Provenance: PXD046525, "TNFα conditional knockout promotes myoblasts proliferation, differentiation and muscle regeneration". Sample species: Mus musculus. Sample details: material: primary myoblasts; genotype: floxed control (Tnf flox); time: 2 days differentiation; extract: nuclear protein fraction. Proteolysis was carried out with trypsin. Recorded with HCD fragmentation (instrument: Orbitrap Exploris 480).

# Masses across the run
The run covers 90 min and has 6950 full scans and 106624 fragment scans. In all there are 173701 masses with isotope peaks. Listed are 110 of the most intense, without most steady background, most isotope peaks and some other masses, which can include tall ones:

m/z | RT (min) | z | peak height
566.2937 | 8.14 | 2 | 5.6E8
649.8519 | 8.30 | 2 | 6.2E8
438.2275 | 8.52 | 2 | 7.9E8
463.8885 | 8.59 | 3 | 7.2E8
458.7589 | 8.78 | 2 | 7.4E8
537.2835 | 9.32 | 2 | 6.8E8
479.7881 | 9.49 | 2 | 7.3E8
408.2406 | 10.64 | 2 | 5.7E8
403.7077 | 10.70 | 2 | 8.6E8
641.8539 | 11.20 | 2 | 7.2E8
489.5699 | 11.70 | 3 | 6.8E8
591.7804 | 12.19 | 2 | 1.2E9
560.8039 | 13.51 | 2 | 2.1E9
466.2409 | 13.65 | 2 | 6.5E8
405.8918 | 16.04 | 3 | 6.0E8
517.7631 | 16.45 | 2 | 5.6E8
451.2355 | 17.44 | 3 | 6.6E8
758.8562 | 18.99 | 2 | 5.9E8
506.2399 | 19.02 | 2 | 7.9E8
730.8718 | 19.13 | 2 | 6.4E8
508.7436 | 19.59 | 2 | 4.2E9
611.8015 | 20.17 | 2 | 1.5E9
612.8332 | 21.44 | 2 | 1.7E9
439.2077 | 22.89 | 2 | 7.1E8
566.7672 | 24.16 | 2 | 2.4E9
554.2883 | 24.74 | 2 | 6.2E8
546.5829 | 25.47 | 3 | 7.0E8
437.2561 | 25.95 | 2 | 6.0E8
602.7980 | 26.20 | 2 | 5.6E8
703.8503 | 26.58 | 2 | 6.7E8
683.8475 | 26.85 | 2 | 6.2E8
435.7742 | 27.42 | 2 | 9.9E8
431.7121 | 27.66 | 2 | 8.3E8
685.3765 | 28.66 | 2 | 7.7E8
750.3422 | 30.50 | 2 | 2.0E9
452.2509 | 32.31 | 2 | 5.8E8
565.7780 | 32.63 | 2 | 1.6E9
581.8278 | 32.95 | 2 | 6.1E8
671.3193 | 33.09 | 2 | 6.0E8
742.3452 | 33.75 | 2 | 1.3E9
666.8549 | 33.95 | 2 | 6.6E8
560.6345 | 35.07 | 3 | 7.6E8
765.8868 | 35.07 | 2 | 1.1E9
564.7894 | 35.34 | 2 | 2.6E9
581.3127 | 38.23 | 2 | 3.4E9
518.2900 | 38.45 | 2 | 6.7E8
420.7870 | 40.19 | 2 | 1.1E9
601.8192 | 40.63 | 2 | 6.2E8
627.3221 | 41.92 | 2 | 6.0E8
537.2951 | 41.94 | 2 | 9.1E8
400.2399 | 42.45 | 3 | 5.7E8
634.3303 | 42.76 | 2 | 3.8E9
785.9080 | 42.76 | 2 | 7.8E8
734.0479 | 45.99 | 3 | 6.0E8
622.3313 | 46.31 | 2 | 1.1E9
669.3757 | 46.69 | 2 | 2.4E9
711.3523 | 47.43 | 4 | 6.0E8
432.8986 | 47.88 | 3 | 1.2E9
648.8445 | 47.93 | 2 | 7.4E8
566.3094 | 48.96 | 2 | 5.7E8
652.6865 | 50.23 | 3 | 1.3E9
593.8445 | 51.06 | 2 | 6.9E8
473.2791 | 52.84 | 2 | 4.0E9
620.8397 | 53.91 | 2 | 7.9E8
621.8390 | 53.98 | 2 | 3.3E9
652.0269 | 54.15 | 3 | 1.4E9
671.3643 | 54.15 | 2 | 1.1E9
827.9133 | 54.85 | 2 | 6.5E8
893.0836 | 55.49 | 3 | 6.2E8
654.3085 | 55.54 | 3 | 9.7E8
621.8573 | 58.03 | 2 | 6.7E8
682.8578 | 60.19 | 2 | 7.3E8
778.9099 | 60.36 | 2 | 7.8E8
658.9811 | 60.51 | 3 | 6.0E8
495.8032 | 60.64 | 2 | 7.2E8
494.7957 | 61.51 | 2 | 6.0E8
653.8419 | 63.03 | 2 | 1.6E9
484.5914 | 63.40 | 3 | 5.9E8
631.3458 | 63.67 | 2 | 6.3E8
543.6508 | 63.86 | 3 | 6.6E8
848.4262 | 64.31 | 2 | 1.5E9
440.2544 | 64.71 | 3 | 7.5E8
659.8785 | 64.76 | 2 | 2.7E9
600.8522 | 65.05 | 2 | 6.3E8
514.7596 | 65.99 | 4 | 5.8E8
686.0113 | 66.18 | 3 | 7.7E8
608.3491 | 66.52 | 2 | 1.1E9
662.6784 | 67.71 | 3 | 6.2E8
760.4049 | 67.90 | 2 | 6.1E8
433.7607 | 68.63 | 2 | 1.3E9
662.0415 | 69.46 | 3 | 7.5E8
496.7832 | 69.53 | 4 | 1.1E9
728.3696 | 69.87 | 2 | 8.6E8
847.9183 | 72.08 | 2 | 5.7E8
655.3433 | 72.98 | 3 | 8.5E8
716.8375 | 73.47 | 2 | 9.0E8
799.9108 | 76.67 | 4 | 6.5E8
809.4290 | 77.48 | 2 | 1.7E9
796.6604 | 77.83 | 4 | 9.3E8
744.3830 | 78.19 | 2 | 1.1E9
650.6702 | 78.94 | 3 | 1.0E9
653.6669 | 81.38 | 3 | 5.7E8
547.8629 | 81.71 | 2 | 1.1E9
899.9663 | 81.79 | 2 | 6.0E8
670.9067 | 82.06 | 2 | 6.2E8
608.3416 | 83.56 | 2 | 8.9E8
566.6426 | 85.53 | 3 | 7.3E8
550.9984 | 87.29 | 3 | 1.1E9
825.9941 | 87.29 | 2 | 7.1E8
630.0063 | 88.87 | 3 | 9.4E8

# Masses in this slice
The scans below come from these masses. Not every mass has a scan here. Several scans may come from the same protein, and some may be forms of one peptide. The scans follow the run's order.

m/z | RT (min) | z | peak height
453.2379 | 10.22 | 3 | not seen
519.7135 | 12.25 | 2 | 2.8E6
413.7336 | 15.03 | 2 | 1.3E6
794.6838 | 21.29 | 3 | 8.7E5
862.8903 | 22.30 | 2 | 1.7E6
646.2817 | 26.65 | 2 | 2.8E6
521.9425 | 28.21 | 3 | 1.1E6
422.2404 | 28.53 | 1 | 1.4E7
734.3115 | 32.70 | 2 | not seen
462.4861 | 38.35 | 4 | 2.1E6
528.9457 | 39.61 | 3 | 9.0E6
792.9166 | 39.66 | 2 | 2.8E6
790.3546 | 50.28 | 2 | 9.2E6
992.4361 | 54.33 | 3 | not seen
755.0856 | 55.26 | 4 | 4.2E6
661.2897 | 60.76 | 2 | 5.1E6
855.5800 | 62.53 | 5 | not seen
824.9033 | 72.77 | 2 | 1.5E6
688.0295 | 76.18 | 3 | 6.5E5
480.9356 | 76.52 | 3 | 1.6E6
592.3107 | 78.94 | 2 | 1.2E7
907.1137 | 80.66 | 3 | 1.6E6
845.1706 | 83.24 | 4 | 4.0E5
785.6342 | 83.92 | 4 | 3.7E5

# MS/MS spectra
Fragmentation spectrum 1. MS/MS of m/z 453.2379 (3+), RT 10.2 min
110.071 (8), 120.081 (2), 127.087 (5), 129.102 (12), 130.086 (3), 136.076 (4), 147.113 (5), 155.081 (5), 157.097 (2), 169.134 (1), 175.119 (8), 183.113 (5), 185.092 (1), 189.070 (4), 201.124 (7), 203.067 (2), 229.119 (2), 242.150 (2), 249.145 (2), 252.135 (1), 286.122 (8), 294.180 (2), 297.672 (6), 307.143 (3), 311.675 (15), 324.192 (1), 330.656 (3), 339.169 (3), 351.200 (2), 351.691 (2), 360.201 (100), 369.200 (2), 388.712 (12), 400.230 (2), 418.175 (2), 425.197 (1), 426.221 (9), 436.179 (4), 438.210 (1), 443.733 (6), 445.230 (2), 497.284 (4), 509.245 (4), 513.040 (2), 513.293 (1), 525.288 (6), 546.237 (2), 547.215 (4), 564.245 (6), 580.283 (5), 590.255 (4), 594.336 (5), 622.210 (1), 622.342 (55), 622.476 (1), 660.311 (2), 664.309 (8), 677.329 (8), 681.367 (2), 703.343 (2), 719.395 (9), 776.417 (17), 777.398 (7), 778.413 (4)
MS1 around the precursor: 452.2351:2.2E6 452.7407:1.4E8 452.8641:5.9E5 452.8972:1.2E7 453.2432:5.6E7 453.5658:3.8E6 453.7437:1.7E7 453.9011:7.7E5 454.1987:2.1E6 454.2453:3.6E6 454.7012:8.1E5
ID: HSAAAAAPSPPPAGR
Reliability: probable, 90%
Not ruled out: none close
Source protein: Scavenger receptor class F member 2 (Scarf2, P59222)
Interpreted peaks:
175.119,y1
400.230,y4
497.284,y5
249.145,y5(2+)
594.336,y6
297.672,y6(2+)
681.367,y7
778.413,y8
438.210,b5
509.245,b6
580.283,b7
677.329,b8
339.169,b8(2+)
110.071,H immonium
Looks chimeric with: MGPPVGGHR, 2+, precursor 454.23. Ions: b2 189.070, b3 286.122, y3 369.200, y4 426.221, y5 525.288, y6 622.342, y7 719.395, y8 776.417

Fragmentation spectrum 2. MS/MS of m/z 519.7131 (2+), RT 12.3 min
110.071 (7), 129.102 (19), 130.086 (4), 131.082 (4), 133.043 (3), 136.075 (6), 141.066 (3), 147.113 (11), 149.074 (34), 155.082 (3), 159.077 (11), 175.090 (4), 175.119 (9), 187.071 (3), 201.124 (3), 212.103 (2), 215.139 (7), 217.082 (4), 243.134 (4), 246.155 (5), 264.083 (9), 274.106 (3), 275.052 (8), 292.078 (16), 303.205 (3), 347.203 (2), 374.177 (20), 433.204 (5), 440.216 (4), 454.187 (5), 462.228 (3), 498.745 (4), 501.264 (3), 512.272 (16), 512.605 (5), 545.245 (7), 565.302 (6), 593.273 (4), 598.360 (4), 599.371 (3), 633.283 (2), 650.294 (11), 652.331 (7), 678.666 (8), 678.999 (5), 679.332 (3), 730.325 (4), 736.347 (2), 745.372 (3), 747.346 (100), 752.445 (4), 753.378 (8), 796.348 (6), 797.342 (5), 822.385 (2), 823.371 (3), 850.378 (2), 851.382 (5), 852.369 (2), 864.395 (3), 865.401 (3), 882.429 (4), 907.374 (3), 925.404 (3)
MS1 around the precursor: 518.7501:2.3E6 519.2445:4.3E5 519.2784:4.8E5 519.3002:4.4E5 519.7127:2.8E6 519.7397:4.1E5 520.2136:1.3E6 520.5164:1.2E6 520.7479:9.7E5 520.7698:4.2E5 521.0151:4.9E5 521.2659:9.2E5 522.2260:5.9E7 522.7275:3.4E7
ID: MC(+57.02)PGMSEAR
Reliability: confident, 99%
Not ruled out: none close
Source protein: Mas-related G-protein coupled receptor member F (Mrgprf, Q8VCJ6)
Interpreted peaks:
175.119,y1
246.155,y2
462.228,y4
593.273,y5
650.294,y6
747.346,y7
374.177,y7(2+)
907.374,y8
454.187,y8(2+)
292.078,b2
730.325,y7-NH3
264.083,a2
133.043,C(cam) immonium

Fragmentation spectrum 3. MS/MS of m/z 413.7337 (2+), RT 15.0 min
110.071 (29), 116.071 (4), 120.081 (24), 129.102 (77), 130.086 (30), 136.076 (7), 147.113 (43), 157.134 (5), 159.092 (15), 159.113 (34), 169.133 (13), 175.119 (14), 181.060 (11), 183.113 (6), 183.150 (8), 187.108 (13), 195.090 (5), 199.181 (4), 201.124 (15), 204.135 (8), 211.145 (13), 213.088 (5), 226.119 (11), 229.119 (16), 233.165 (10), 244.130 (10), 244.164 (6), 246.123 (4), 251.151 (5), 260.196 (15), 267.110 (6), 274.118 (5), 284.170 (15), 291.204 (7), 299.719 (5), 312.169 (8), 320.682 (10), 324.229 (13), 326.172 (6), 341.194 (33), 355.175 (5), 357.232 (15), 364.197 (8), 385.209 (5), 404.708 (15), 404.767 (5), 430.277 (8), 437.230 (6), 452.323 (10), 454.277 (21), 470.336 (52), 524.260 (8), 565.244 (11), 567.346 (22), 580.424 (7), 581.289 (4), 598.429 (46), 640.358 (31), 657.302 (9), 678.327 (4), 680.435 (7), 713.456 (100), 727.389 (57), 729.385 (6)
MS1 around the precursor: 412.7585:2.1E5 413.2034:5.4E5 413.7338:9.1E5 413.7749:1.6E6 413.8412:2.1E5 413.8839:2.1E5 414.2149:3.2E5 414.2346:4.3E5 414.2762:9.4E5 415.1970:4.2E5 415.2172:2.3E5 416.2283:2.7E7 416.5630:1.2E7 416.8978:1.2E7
ID: VSWIHGK
Reliability: confident, 99%
Not ruled out: none close
Source protein: Scavenger receptor class F member 2 (Scarf2, P59222)
Interpreted peaks:
147.113,y1
204.135,y2
341.194,y3
454.277,y4
640.358,y5
320.682,y5(2+)
727.389,y6
364.197,y6(2+)
187.108,b2
312.169,b5(2+)
129.102,y1-H2O
130.086,y1-NH3
355.175,b3-H2O
159.113,a2
437.230,int WIH
524.260,int SWIH
110.071,H immonium
159.092,W immonium
Looks chimeric with: IDKPILK, 2+, precursor 413.77. Ions: b2 229.119, y2 260.196, y4 470.336, y5 598.429, b6 680.435, y6 713.456

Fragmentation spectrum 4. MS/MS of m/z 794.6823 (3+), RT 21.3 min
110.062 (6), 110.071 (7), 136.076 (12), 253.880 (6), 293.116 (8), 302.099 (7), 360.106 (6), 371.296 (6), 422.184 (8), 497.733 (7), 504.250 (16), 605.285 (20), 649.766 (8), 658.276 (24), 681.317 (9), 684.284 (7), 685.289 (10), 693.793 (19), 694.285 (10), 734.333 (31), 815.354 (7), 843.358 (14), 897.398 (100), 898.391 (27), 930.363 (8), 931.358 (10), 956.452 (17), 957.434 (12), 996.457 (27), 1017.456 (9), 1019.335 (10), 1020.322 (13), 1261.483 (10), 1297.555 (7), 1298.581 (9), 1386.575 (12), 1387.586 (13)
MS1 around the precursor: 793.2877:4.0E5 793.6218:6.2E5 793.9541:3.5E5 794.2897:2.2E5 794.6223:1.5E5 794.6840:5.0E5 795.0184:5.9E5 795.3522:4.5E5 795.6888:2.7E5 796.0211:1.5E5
ID: AGEEDRGQLEDDAVYEDQSQK
Reliability: probable, 90%
Not ruled out: none close
Source protein: LIM domain only 7 (Lmo7, E9PYF4)
Interpreted peaks:
605.285,y5
734.333,y6
897.398,y7
996.457,y8
1297.555,y11
658.276,b6
843.358,b8
422.184,b8(2+)
956.452,b9
1386.575,b13
693.793,b13(2+)
649.766,b12-NH3(2+)
302.099,int DDA
360.106,int EDD
136.076,Y immonium
1387.586,b13 iso1

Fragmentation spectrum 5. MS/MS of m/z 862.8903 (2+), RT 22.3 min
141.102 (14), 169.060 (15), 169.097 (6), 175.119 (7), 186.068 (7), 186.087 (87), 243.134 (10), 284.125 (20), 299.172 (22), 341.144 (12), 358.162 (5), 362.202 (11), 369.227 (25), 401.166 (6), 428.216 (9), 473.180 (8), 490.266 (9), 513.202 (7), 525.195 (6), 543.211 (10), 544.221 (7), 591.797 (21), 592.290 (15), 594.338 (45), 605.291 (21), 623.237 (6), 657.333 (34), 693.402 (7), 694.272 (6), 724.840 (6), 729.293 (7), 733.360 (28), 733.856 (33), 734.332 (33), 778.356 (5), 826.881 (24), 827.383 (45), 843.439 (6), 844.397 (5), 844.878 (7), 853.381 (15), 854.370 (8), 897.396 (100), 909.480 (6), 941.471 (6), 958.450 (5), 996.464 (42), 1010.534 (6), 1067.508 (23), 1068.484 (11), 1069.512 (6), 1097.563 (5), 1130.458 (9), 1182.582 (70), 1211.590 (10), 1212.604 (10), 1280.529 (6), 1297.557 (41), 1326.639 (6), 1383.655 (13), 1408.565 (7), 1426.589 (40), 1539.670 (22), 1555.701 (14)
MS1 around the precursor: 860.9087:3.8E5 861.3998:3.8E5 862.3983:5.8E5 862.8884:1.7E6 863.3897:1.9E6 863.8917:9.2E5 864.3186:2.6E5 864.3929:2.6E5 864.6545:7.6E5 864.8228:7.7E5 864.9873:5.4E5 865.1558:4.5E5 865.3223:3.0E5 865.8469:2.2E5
Relative to scan 4, this peptide measures about 657.26 Da lighter. Shared peaks include that scan's y5, y6, y7, y8 and y11.
ID: GQLEDDAVYEDQSQK
Reliability: probable, 90%
Not ruled out: none close
Source protein: LIM domain only 7 (Lmo7, E9PYF4)
Interpreted peaks:
362.202,y3
490.266,y4
605.291,y5
734.332,y6
897.396,y7
996.464,y8
1067.508,y9
1297.557,y11
1426.589,y12
1539.670,y13
186.087,b2
299.172,b3
428.216,b4
729.293,b7
1280.529,y11-NH3
1408.565,y12-H2O
169.060,b2-NH3
854.370,precursor-NH3(2+)
243.134,int LE
358.162,int LED
401.166,int DDAV

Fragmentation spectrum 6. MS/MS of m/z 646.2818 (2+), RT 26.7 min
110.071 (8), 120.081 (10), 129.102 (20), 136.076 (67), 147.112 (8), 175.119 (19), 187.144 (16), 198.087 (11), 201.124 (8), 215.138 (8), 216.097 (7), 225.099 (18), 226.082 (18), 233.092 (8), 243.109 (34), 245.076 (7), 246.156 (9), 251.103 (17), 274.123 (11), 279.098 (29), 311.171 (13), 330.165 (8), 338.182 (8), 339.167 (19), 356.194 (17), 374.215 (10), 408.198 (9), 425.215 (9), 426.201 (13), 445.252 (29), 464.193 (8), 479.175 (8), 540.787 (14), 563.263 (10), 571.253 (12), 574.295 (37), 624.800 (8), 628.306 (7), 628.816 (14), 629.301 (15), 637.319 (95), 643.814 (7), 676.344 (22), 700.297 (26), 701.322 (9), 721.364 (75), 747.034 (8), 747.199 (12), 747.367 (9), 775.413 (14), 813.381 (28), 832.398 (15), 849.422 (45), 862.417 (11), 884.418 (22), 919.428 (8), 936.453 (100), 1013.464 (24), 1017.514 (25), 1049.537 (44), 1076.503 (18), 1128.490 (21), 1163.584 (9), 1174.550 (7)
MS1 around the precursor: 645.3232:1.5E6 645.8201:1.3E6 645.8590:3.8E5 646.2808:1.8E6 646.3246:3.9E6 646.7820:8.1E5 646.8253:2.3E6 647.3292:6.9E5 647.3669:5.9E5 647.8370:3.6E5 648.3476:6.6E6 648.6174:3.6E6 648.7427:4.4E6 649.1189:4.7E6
ID: YDEAIEC(+57.02)YTK
Reliability: confident, 99%
Not ruled out: none close
Source protein: RNA polymerase II-associated protein 3 (Rpap3, Q9D706)
Interpreted peaks:
147.112,y1
571.253,y4
700.297,y5
813.381,y6
884.418,y7
1013.464,y8
1128.490,y9
279.098,b2
479.175,b4
129.102,y1-H2O
251.103,a2
136.076,Y immonium
Looks chimeric with: IC(+57.02)NQVLVC(+57.02)ER, 2+, precursor 645.82. Ions: y1 175.119, b2 274.123, y3 464.193, y4 563.263, y5 676.344, y6 775.413, y8 1017.514

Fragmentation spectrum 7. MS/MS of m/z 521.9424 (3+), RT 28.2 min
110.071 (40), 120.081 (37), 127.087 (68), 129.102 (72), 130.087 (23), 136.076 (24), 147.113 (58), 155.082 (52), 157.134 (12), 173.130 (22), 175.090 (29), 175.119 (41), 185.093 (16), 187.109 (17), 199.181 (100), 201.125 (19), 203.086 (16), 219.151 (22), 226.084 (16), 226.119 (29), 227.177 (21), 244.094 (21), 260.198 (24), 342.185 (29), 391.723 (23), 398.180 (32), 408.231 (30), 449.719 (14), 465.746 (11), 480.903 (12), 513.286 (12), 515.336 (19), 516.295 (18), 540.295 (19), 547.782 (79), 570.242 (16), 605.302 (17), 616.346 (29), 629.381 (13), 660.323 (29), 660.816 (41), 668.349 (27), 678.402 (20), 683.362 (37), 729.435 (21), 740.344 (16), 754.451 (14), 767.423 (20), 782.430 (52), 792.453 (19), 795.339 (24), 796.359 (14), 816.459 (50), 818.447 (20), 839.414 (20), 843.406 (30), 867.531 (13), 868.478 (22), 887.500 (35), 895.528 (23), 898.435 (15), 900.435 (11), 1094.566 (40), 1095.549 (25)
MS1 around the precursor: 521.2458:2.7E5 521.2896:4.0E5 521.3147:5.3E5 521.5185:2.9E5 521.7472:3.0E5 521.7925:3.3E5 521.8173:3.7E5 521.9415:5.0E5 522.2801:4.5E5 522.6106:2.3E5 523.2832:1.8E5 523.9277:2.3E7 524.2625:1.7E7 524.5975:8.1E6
ID: LIQDPETVQHLDR
Reliability: confident, 99%
Not ruled out: none close
Source protein: Serine-protein kinase ATM (Atm, Q62388)
Interpreted peaks:
175.119,y1
540.295,y4
668.349,y5
767.423,y6
868.478,y7
1094.566,y9
547.782,y9(2+)
605.302,y10(2+)
227.177,b2
660.323,y11-H2O(2+)
660.816,y11-NH3(2+)
199.181,a2
110.071,H immonium
Looks chimeric with: GPASLQEAIR, 2+, precursor 521.29. Ions: b2 155.082, b3 226.119, y5 616.346, y6 729.435, y7 816.459, y8 887.500

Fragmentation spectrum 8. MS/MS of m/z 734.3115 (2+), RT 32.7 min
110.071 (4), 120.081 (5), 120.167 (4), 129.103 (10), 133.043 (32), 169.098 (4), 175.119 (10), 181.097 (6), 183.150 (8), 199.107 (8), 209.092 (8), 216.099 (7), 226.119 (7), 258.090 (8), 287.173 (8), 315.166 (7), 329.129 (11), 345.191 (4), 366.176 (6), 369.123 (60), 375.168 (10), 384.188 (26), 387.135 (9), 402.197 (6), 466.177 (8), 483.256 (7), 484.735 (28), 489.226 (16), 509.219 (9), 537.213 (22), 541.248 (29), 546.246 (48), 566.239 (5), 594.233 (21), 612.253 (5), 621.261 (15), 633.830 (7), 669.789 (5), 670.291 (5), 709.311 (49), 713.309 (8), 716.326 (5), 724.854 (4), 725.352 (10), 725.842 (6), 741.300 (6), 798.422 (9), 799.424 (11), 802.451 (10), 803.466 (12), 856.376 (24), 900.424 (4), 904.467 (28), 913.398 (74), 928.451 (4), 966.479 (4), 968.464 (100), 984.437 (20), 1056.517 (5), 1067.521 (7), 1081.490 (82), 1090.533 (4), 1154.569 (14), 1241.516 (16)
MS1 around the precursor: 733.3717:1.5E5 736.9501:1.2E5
ID: EPC(+57.02)PAGFYGPGC(+57.02)R
Reliability: confident, 99%
Not ruled out: none close
Source protein: Scavenger receptor class F member 2 (Scarf2, P59222)
Interpreted peaks:
175.119,y1
489.226,y4
546.246,y5
709.311,y6
856.376,y7
913.398,y8
984.437,y9
1081.490,y10
541.248,y10(2+)
1241.516,y11
621.261,y11(2+)
669.789,y12(2+)
387.135,b3
612.253,b6
209.092,b2-H2O
369.123,b3-H2O
466.177,b4-H2O
537.213,b5-H2O
594.233,b6-H2O
741.300,b7-H2O
199.107,a2
169.098,int PA
226.119,int PAG
258.090,int PC(+57.02)
329.129,int C(+57.02)PA
375.168,int YGPG
120.081,F immonium
133.043,C(cam) immonium
670.291,y12(2+) iso1

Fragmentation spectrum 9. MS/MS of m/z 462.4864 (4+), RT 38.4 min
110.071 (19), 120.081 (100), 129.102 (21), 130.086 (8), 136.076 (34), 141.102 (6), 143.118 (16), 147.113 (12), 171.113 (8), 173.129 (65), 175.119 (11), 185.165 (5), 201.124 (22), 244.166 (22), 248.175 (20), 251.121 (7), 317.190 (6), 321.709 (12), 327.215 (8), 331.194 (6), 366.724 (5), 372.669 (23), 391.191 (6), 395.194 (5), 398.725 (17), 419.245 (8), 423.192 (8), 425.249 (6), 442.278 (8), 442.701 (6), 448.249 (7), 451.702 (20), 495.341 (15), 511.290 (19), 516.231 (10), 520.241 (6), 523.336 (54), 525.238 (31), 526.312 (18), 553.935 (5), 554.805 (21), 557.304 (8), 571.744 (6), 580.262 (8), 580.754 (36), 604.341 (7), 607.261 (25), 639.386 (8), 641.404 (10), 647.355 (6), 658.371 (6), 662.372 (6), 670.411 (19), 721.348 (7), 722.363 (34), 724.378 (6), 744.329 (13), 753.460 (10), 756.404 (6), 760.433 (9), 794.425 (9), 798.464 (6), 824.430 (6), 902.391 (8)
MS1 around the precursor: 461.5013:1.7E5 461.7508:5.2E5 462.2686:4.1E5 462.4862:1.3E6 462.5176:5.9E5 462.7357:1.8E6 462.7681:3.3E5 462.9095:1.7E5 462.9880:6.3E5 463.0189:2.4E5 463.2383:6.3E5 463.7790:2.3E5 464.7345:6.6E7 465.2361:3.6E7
ID: GLRPVFQFGTHSESER
Reliability: confident, 99%
Not ruled out: none close
Source protein: Lipid scramblase CLPTM1L (Clptm1l, Q8BXA5)
Interpreted peaks:
175.119,y1
391.191,y3
520.241,y4
744.329,y6
372.669,y6(2+)
423.192,y7(2+)
902.391,y8
451.702,y8(2+)
525.238,y9(2+)
171.113,b2
327.215,b3
523.336,b5
670.411,b6
798.464,b7
442.701,y8-H2O(2+)
516.231,y9-H2O(2+)
580.262,y10-H2O(2+)
580.754,y10-NH3(2+)
143.118,a2
495.341,a5
110.071,H immonium
120.081,F immonium

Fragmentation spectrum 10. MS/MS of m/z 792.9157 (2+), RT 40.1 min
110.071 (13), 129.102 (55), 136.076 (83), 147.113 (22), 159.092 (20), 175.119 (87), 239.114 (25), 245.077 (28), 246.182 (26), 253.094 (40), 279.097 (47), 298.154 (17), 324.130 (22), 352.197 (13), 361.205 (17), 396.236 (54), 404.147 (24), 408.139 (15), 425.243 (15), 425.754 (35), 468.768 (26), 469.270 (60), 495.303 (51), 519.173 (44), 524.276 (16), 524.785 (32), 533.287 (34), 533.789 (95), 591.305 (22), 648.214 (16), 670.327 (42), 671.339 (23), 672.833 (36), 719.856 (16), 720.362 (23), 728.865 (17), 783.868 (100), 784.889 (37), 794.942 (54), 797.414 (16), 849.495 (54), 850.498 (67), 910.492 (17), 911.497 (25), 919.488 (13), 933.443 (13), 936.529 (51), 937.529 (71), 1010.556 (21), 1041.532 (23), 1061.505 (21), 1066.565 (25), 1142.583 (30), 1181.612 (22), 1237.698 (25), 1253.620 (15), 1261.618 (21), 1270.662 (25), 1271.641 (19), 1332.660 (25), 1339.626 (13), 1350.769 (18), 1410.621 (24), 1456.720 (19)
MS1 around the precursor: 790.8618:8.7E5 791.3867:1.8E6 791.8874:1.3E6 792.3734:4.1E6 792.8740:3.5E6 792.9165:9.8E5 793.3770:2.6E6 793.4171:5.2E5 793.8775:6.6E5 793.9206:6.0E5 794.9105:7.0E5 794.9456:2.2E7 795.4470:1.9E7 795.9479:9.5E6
ID: KWQTMIEAHVDVK
Reliability: confident, 99%
Not ruled out: none close
Source protein: Small ribosomal subunit protein eS1 (Rps3a, P97351)
Interpreted peaks:
147.113,y1
246.182,y2
361.205,y3
797.414,y7
910.492,y8
1041.532,y9
1142.583,y10
1270.662,y11
1456.720,y12
728.865,y12(2+)
1339.626,b11
670.327,b11(2+)
719.856,b12(2+)
129.102,y1-H2O
1253.620,y11-NH3
720.362,y12-NH3(2+)
298.154,b2-NH3
110.071,H immonium
159.092,W immonium

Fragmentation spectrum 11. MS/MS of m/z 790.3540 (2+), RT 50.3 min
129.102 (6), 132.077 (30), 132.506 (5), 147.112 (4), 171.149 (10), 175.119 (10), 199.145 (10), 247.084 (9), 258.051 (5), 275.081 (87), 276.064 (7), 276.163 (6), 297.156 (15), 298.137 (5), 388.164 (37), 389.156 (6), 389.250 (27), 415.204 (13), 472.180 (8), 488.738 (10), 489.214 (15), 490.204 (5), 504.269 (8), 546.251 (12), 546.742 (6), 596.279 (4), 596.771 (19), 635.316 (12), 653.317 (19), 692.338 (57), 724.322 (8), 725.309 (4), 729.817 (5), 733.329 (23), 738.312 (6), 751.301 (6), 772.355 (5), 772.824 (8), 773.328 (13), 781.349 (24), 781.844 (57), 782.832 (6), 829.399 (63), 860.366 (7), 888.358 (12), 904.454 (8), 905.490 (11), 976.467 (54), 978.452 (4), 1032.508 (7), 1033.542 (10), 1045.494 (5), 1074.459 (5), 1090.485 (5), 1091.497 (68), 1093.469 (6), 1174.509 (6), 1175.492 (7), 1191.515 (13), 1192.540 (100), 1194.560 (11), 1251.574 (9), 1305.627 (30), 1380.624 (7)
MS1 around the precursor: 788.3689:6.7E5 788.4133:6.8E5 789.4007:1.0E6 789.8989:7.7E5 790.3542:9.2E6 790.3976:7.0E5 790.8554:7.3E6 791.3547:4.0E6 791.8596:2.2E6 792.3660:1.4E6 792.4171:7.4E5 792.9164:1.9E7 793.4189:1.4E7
ID: NC(+57.02)LTN(+0.98)FHGMDLTR
Reliability: confident, 99%
Not ruled out: none close
Source protein: Small ribosomal subunit protein eS1 (Rps3a, P97351)
Interpreted peaks:
175.119,y1
276.163,y2
389.250,y3
635.316,y5
692.338,y6
829.399,y7
415.204,y7(2+)
976.467,y8
488.738,y8(2+)
1091.497,y9
546.251,y9(2+)
1192.540,y10
596.771,y10(2+)
1305.627,y11
653.317,y11(2+)
733.329,y12(2+)
275.081,b2
388.164,b3
489.214,b4
751.301,b6
888.358,b7
1074.459,y9-NH3
724.322,y12-H2O(2+)
258.051,b2-NH3
472.180,b4-NH3
247.084,a2
860.366,a7
781.349,precursor-H2O(2+)
781.844,precursor-NH3(2+)

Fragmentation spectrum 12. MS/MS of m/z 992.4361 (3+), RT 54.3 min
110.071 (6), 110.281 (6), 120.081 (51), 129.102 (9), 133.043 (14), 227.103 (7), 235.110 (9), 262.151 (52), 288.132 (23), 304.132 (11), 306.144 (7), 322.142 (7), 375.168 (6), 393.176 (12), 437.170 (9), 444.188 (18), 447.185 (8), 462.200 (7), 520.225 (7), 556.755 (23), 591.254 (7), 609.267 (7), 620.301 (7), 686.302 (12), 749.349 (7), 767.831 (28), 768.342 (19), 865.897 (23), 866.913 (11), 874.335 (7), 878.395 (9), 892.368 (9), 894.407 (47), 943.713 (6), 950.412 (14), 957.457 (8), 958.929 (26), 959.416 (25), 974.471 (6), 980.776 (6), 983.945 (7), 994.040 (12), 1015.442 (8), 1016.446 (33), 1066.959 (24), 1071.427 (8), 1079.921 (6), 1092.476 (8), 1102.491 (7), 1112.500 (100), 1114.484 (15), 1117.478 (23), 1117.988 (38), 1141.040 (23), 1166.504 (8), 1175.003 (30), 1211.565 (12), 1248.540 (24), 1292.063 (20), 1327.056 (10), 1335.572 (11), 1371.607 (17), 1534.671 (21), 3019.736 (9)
ID: ASFSSFDTTDEGPVYC(+57.02)VPHEEATADSR
Reliability: probable, 90%
Not ruled out: none close
Source protein: Scavenger receptor class F member 2 (Scarf2, P59222)
Interpreted peaks:
262.151,y2
620.301,y6
749.349,y7
375.168,y7(2+)
878.395,y8
1015.442,y9
1112.500,y10
556.755,y10(2+)
1211.565,y11
1371.607,y12
686.302,y12(2+)
1534.671,y13
767.831,y13(2+)
865.897,y15(2+)
894.407,y16(2+)
958.929,y17(2+)
1016.446,y18(2+)
1066.959,y19(2+)
1117.478,y20(2+)
1175.003,y21(2+)
1248.540,y22(2+)
1292.063,y23(2+)
1335.572,y24(2+)
306.144,b3
393.176,b4
950.412,y17-NH3(2+)
1166.504,y21-NH3(2+)
1327.056,y24-NH3(2+)
288.132,b3-H2O
462.200,b5-H2O
609.267,b6-H2O
235.110,int SF
304.132,int SFS-H2O
322.142,int SFS
437.170,int SSFD
520.225,int PVYC(+57.02)
110.071,H immonium
120.081,F immonium
133.043,C(cam) immonium
1117.988,y20(2+) iso1

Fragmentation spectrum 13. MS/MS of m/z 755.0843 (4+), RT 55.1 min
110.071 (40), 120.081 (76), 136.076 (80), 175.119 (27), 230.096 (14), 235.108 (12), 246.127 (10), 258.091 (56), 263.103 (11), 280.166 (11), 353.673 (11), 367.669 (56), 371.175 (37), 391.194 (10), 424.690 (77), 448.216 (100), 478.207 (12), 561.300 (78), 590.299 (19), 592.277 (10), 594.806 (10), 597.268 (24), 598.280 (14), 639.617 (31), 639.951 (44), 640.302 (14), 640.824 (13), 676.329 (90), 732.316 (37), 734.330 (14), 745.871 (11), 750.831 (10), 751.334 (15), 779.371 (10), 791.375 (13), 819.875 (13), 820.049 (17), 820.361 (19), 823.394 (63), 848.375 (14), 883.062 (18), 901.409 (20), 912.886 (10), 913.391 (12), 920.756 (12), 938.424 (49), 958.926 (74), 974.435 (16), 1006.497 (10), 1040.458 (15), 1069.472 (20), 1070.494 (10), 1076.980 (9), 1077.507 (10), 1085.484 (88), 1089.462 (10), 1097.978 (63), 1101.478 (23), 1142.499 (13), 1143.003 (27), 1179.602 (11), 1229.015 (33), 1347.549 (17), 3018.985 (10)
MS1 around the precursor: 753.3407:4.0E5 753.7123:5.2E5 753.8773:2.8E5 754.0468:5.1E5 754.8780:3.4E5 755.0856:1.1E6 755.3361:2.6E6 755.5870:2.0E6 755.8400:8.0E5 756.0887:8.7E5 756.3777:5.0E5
ID: PC(+57.02)IPEHNPYRPGYGYDYDFDLGTDR
Reliability: confident, 99%
Not ruled out: none close
Source protein: A-kinase anchor protein 8 (Akap8, Q9DBR0)
Interpreted peaks:
175.119,y1
391.194,y3
448.216,y4
561.300,y5
676.329,y6
823.394,y7
938.424,y8
1101.478,y9
1085.484,y18(2+)
1142.499,y19(2+)
883.062,y22(3+)
920.756,y23(3+)
258.091,b2
371.175,b3
597.268,b5
734.330,b6
367.669,b6(2+)
848.375,b7
424.690,b7(2+)
791.375,b13(2+)
819.875,b14(2+)
901.409,b15(2+)
958.926,b16(2+)
639.617,b16(3+)
1040.458,b17(2+)
1097.978,b18(2+)
732.316,b18(3+)
1229.015,b20(2+)
1076.980,y18-NH3(2+)
1089.462,b18-NH3(2+)
230.096,a2
750.831,precursor-NH3(4+)
235.108,int DF-CO
263.103,int DF
478.207,int PEHN
110.071,H immonium
120.081,F immonium
136.076,Y immonium
639.951,b16(3+) iso1
1143.003,y19(2+) iso1

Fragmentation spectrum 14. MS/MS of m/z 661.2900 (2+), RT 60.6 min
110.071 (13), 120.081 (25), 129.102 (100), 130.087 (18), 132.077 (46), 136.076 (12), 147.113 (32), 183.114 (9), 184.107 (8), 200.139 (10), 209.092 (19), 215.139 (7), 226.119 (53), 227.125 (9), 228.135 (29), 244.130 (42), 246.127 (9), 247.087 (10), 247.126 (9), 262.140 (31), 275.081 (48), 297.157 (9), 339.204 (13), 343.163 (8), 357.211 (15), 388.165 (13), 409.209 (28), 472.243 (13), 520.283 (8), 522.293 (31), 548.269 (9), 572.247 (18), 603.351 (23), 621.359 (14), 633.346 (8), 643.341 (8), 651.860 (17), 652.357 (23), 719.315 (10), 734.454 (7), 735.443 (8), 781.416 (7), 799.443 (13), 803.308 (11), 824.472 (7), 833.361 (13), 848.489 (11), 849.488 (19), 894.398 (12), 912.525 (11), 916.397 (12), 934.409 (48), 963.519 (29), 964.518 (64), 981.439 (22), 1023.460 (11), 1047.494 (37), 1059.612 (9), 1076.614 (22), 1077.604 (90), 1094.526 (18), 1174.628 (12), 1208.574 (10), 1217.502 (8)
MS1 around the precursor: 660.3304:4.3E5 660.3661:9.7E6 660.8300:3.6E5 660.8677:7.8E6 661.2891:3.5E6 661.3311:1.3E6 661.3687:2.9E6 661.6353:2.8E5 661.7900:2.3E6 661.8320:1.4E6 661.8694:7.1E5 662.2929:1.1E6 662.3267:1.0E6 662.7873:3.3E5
Relative to scan 11, the neutral mass is about 258.13 Da lighter. Recurring here: that scan's b2 and b3. Shifted by that mass: that scan's y9 to 833.361 (y7 here), y10 to 934.409 (y8 here), y11 to 1047.494 (y9 here).
ID: NC(+57.02)LTNFHGMDL
Reliability: confident, 99%
Not ruled out: none close
Source protein: Small ribosomal subunit protein eS1 (Rps3a, P97351)
Interpreted peaks:
247.126,y2
572.247,y5
719.315,y6
833.361,y7
934.409,y8
1047.494,y9
275.081,b2
388.165,b3
916.397,y8-H2O
247.087,a2
110.071,H immonium
120.081,F immonium

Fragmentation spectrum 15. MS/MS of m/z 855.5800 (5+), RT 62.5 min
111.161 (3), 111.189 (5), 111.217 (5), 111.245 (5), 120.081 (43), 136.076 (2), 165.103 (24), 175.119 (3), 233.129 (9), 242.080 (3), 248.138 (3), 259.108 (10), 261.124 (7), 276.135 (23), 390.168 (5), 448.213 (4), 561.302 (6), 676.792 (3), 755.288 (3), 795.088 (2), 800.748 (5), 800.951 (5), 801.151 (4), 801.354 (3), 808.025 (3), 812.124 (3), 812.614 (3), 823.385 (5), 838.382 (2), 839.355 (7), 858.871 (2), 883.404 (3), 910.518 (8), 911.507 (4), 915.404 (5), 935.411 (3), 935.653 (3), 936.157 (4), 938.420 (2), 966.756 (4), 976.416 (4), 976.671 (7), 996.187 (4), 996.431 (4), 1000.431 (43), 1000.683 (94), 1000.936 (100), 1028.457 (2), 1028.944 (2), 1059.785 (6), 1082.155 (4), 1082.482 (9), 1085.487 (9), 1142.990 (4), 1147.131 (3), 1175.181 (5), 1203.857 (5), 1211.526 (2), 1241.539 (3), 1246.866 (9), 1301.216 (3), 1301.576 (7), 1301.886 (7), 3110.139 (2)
Against scan 13, this peptide measures about 1256.56 Da heavier. Recurring here: that scan's y1, y4, y5, y7, y8 and y18(2+).
ID: FQPYESYDARPC(+57.02)IPEHNPYRPGYGYDYDFDLGTDR
Reliability: probable, 90%
Not ruled out: none close
Source protein: A-kinase anchor protein 8 (Akap8, Q9DBR0)
Interpreted peaks:
175.119,y1
448.213,y4
561.302,y5
823.385,y7
938.420,y8
1085.487,y18(2+)
1082.155,y27(3+)
1203.857,y30(3+)
1246.866,y31(3+)
1301.216,y32(3+)
276.135,b2
915.404,b7
1028.457,y17-NH3(2+)
259.108,b2-NH3
248.138,a2
390.168,int PYE
755.288,int PYESYD
120.081,F immonium
136.076,Y immonium
1082.482,y27(3+) iso1

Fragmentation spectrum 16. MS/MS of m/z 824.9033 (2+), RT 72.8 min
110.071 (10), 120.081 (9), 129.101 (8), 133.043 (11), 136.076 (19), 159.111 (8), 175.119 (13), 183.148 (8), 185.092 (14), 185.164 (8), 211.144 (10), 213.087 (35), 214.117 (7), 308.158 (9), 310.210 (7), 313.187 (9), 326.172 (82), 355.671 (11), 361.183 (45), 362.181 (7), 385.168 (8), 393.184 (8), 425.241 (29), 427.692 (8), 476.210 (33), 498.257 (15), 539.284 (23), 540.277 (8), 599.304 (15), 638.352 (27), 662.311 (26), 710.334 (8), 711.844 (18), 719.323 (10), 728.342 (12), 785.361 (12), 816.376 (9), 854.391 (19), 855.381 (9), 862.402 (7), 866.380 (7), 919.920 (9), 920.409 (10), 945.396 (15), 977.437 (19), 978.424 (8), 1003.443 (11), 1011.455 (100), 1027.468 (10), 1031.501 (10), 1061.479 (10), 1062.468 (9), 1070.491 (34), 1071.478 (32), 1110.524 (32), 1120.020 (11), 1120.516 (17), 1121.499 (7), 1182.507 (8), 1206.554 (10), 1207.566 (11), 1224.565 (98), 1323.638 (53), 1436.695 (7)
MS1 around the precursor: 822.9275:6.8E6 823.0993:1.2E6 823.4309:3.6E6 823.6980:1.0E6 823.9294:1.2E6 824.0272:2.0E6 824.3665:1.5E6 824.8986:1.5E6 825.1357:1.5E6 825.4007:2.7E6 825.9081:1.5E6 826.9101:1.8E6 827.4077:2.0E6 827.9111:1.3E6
ID: no reliable match

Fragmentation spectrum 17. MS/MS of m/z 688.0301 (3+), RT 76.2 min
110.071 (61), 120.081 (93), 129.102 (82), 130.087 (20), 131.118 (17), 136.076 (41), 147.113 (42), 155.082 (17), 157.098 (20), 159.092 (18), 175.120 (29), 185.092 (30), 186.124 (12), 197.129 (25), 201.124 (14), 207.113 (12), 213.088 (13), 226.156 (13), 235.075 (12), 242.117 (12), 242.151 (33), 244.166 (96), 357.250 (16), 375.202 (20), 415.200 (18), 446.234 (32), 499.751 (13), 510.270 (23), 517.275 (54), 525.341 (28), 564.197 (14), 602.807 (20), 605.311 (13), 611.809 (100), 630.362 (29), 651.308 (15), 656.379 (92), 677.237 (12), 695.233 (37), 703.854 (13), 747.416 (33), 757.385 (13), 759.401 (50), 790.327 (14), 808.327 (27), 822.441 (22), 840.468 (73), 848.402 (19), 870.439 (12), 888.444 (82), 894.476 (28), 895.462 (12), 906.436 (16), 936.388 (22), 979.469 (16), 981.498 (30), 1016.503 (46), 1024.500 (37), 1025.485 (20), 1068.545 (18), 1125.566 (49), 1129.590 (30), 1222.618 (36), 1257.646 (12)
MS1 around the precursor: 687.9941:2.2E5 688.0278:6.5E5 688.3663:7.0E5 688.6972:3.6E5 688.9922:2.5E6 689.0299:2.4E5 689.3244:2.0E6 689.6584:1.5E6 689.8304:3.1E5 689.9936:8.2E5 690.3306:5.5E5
ID: KLSPVMPSPGSSFDQFLPK
Reliability: confident, 99%
Not ruled out: none close
Source protein: LIM domain only 7 (Lmo7, E9PYF4)
Interpreted peaks:
147.113,y1
244.166,y2
357.250,y3
747.416,y6
894.476,y7
981.498,y8
1068.545,y9
1125.566,y10
1222.618,y11
611.809,y11(2+)
703.854,y13(2+)
525.341,b5
656.379,b6
840.468,b8
129.102,y1-H2O
130.087,y1-NH3
226.156,y2-H2O
602.807,y11-H2O(2+)
822.441,b8-H2O
155.082,int PG
157.098,int SP-CO
185.092,int SP
197.129,int PV
201.124,int LS
415.200,int SPVM
120.081,F immonium

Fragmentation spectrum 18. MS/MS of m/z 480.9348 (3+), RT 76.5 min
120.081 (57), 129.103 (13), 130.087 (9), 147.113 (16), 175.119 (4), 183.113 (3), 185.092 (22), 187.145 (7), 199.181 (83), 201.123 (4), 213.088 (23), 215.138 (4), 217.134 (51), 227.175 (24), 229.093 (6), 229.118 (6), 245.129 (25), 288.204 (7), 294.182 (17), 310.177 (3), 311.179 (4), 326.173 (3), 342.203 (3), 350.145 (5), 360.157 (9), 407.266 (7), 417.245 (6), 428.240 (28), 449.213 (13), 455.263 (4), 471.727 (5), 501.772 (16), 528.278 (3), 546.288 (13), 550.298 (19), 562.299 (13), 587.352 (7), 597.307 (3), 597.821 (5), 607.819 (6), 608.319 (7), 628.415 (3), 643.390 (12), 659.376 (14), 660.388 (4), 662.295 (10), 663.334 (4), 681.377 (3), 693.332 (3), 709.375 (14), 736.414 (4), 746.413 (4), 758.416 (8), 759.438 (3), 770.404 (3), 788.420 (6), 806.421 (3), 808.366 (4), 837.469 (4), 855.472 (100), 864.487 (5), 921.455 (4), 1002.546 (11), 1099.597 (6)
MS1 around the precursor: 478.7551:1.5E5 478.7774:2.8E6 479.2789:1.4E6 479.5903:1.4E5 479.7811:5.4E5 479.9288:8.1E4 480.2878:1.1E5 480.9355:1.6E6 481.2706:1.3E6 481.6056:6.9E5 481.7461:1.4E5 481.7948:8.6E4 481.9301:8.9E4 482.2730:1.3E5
ID: LLDPFPDHVIFK
Reliability: confident, 99%
Not ruled out: none close
Source protein: Serine-protein kinase ATM (Atm, Q62388)
Interpreted peaks:
147.113,y1
294.182,y2
407.266,y3
643.390,y5
758.416,y6
855.472,y7
428.240,y7(2+)
1002.546,y8
501.772,y8(2+)
1099.597,y9
550.298,y9(2+)
607.819,y10(2+)
227.175,b2
342.203,b3
129.103,y1-H2O
130.087,y1-NH3
837.469,y7-H2O
199.181,a2
185.092,int DP-CO
201.123,int LD-CO
213.088,int DP
217.134,int PF-CO
229.118,int LD
245.129,int PF
326.173,int LDP
350.145,int PDH
360.157,int DPF
449.213,int PDHV
562.299,int PDHVI
693.332,int PFPDHV
120.081,F immonium
608.319,y10(2+) iso1

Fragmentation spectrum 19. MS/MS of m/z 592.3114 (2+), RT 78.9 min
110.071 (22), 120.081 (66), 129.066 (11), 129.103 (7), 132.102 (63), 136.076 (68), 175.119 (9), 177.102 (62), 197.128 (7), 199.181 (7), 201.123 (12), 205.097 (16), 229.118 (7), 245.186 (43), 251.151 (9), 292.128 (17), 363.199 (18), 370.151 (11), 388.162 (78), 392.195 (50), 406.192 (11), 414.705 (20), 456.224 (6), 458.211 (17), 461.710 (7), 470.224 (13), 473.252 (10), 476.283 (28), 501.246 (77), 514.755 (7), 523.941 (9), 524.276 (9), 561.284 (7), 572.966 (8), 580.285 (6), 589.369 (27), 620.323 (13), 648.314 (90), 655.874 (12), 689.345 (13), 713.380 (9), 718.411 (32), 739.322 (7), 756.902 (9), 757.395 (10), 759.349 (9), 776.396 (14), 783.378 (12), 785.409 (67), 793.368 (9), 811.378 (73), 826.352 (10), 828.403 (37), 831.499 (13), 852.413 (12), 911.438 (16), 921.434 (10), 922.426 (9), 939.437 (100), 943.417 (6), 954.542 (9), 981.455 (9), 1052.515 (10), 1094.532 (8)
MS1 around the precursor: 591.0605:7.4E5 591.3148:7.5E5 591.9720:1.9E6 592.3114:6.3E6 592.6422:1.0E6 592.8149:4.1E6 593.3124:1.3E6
ID: none found

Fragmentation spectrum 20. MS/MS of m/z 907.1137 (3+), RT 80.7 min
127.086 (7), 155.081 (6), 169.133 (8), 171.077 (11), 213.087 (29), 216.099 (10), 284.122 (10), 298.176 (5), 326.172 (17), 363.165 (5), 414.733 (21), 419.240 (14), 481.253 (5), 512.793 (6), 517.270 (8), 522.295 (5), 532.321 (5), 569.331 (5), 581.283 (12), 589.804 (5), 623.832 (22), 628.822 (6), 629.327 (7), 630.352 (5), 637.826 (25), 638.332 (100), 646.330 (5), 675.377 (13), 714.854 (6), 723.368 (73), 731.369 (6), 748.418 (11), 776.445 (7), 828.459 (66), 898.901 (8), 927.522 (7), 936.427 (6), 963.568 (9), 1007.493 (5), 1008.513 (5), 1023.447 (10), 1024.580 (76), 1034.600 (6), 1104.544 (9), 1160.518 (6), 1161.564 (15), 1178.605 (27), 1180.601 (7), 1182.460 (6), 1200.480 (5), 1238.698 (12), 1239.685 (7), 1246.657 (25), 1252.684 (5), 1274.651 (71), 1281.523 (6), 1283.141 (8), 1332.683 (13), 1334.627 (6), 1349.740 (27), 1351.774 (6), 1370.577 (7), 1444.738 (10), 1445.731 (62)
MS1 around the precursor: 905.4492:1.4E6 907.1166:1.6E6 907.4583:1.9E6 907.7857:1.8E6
ID: SQFFEQGSSDSVAPDLPVPTLSAPSR
Reliability: probable, 90%
Not ruled out: none close
Source protein: LIM domain only 7 (Lmo7, E9PYF4)
Interpreted peaks:
517.270,y5
630.352,y6
828.459,y8
414.733,y8(2+)
927.522,y9
1024.580,y10
512.793,y10(2+)
569.331,y11(2+)
1252.684,y12
1349.740,y13
675.377,y13(2+)
216.099,b2
363.165,b3
1200.480,b11
1370.577,b13
1182.460,b11-H2O
1281.523,b12-H2O
284.122,int APD
298.176,int VPT
326.172,int PDL
522.295,int PDLPV

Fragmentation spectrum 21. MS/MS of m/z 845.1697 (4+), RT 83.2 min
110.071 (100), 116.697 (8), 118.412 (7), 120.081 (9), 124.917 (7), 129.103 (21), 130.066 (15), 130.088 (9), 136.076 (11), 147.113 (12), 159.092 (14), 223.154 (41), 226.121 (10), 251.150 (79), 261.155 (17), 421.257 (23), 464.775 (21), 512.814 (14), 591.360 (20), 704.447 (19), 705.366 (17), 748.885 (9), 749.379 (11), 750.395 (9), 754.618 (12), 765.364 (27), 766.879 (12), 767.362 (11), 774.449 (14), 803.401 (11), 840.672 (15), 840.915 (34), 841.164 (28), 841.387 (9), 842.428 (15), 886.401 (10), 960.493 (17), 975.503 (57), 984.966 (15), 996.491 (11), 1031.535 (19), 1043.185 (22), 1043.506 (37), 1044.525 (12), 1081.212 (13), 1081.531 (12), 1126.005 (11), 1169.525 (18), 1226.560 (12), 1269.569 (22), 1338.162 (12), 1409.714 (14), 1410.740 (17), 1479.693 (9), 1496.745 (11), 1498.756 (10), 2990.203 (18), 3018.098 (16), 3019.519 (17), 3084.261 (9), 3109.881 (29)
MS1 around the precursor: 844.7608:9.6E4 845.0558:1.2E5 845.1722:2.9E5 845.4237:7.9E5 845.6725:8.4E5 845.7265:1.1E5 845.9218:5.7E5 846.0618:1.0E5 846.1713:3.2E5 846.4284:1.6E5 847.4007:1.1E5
ID: HLAGVLLHSLSEDC(+57.02)YWSPLSHPLPEFMNK
Reliability: probable, 90%
Not ruled out: none close
Source protein: Tetratricopeptide repeat protein 7A (Ttc7a, Q8BGB2)
Interpreted peaks:
147.113,y1
261.155,y2
765.364,y6
975.503,y8
1409.714,y12
705.366,y12(2+)
1496.745,y13
748.885,y13(2+)
1043.185,y27(3+)
251.150,b2
591.360,b6
704.447,b7
421.257,b8(2+)
464.775,b9(2+)
766.879,b14(2+)
984.966,b17(2+)
129.103,y1-H2O
130.088,y1-NH3
223.154,a2
840.672,precursor-H2O(4+)
840.915,precursor-NH3(4+)
110.071,H immonium
120.081,F immonium
136.076,Y immonium
159.092,W immonium
841.164,precursor-NH3(4+) iso1

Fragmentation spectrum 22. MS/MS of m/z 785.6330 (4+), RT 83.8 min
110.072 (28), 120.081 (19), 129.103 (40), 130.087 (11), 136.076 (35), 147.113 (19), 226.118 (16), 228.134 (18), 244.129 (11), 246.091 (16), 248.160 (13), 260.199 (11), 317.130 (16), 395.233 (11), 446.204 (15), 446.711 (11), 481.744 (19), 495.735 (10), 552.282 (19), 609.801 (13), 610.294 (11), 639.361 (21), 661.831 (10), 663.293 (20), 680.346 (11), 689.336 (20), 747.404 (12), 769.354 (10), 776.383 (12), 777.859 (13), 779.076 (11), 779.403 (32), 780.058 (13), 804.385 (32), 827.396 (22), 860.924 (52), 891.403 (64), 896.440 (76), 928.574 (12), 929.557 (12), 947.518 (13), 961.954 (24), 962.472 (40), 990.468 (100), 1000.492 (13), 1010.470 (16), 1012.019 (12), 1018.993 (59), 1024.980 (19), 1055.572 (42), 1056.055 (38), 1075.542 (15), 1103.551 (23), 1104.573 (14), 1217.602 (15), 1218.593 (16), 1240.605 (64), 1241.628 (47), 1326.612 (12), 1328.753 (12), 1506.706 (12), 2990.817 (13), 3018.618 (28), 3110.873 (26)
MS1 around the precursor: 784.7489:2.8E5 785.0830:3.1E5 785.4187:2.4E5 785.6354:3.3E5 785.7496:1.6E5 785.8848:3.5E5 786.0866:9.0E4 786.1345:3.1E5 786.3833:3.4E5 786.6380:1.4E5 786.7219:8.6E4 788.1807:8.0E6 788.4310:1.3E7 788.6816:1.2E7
ID: YYQHALDVINMAITEHPENFNLMFTK
Reliability: confident, 99%
Not ruled out: none close
Source protein: Tetratricopeptide repeat protein 7A (Ttc7a, Q8BGB2)
Interpreted peaks:
147.113,y1
248.160,y2
395.233,y3
639.361,y5
1240.605,y10
689.336,y11(2+)
1506.706,y12
804.385,y13(2+)
860.924,y14(2+)
896.440,y15(2+)
961.954,y16(2+)
1018.993,y17(2+)
1075.542,y18(2+)
663.293,b5
776.383,b6
891.403,b7
446.204,b7(2+)
990.468,b8
495.735,b8(2+)
1103.551,b9
552.282,b9(2+)
1217.602,b10
129.103,y1-H2O
130.087,y1-NH3
1010.470,y17-NH3(2+)
962.472,a8
228.134,int IN
246.091,int NM
317.130,int NMA
110.072,H immonium
120.081,F immonium
136.076,Y immonium

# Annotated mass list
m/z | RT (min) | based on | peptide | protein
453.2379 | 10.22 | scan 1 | HSAAAAAPSPPPAGR | Scarf2
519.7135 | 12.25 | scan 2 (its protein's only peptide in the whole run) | MC(+57.02)PGMSEAR | Mrgprf (rests on one peptide)
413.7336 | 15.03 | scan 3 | VSWIHGK | Scarf2
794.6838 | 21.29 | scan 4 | AGEEDRGQLEDDAVYEDQSQK | Lmo7
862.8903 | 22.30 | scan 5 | GQLEDDAVYEDQSQK | Lmo7
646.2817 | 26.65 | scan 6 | YDEAIEC(+57.02)YTK | Rpap3
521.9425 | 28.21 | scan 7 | LIQDPETVQHLDR | Atm
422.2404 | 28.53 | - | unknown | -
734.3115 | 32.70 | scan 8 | EPC(+57.02)PAGFYGPGC(+57.02)R | Scarf2
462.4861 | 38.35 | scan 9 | GLRPVFQFGTHSESER | Clptm1l
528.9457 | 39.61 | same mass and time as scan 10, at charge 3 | KWQTMIEAHVDVK | Rps3a
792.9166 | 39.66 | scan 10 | KWQTMIEAHVDVK | Rps3a
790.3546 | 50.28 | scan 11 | NC(+57.02)LTN(+0.98)FHGMDLTR | Rps3a
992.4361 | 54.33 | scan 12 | ASFSSFDTTDEGPVYC(+57.02)VPHEEATADSR | Scarf2
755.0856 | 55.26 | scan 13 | PC(+57.02)IPEHNPYRPGYGYDYDFDLGTDR | Akap8
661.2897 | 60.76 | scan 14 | NC(+57.02)LTNFHGMDL | Rps3a
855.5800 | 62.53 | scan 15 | FQPYESYDARPC(+57.02)IPEHNPYRPGYGYDYDFDLGTDR | Akap8
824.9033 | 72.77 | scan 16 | unknown | -
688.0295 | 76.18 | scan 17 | KLSPVMPSPGSSFDQFLPK | Lmo7
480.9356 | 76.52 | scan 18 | LLDPFPDHVIFK | Atm
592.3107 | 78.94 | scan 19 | unknown | -
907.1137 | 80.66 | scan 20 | SQFFEQGSSDSVAPDLPVPTLSAPSR | Lmo7
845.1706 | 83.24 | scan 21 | HLAGVLLHSLSEDC(+57.02)YWSPLSHPLPEFMNK | Ttc7a
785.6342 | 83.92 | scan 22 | YYQHALDVINMAITEHPENFNLMFTK | Ttc7a

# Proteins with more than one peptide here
- Scans 1, 3, 8 and 12: 4 peptides of Scavenger receptor class F member 2 (Scarf2, P59222). These scans cover residues 263-275, 537-563 and 657-678 of its 833 residues.
- Scans 4, 5, 17 and 20: 4 peptides of LIM domain only 7 (Lmo7, E9PYF4). These scans cover residues 353-371, 1191-1216 and 1311-1331 of its 1699 residues.
- Scans 7 and 18: 2 peptides of Serine-protein kinase ATM (Atm, Q62388). These scans cover residues 33-45 and 1567-1578 of its 3066 residues.
- Scans 10, 11 and 14: 3 peptides of Small ribosomal subunit protein eS1 (Rps3a, P97351). These scans cover residues 95-107 and 116-128 of its 264 residues.
- Scans 13 and 15: 2 peptides of A-kinase anchor protein 8 (Akap8, Q9DBR0). These scans cover residues 128-162 of its 687 residues.
- Scans 21 and 22: 2 peptides of Tetratricopeptide repeat protein 7A (Ttc7a, Q8BGB2). These scans cover residues 287-315 and 582-607 of its 858 residues.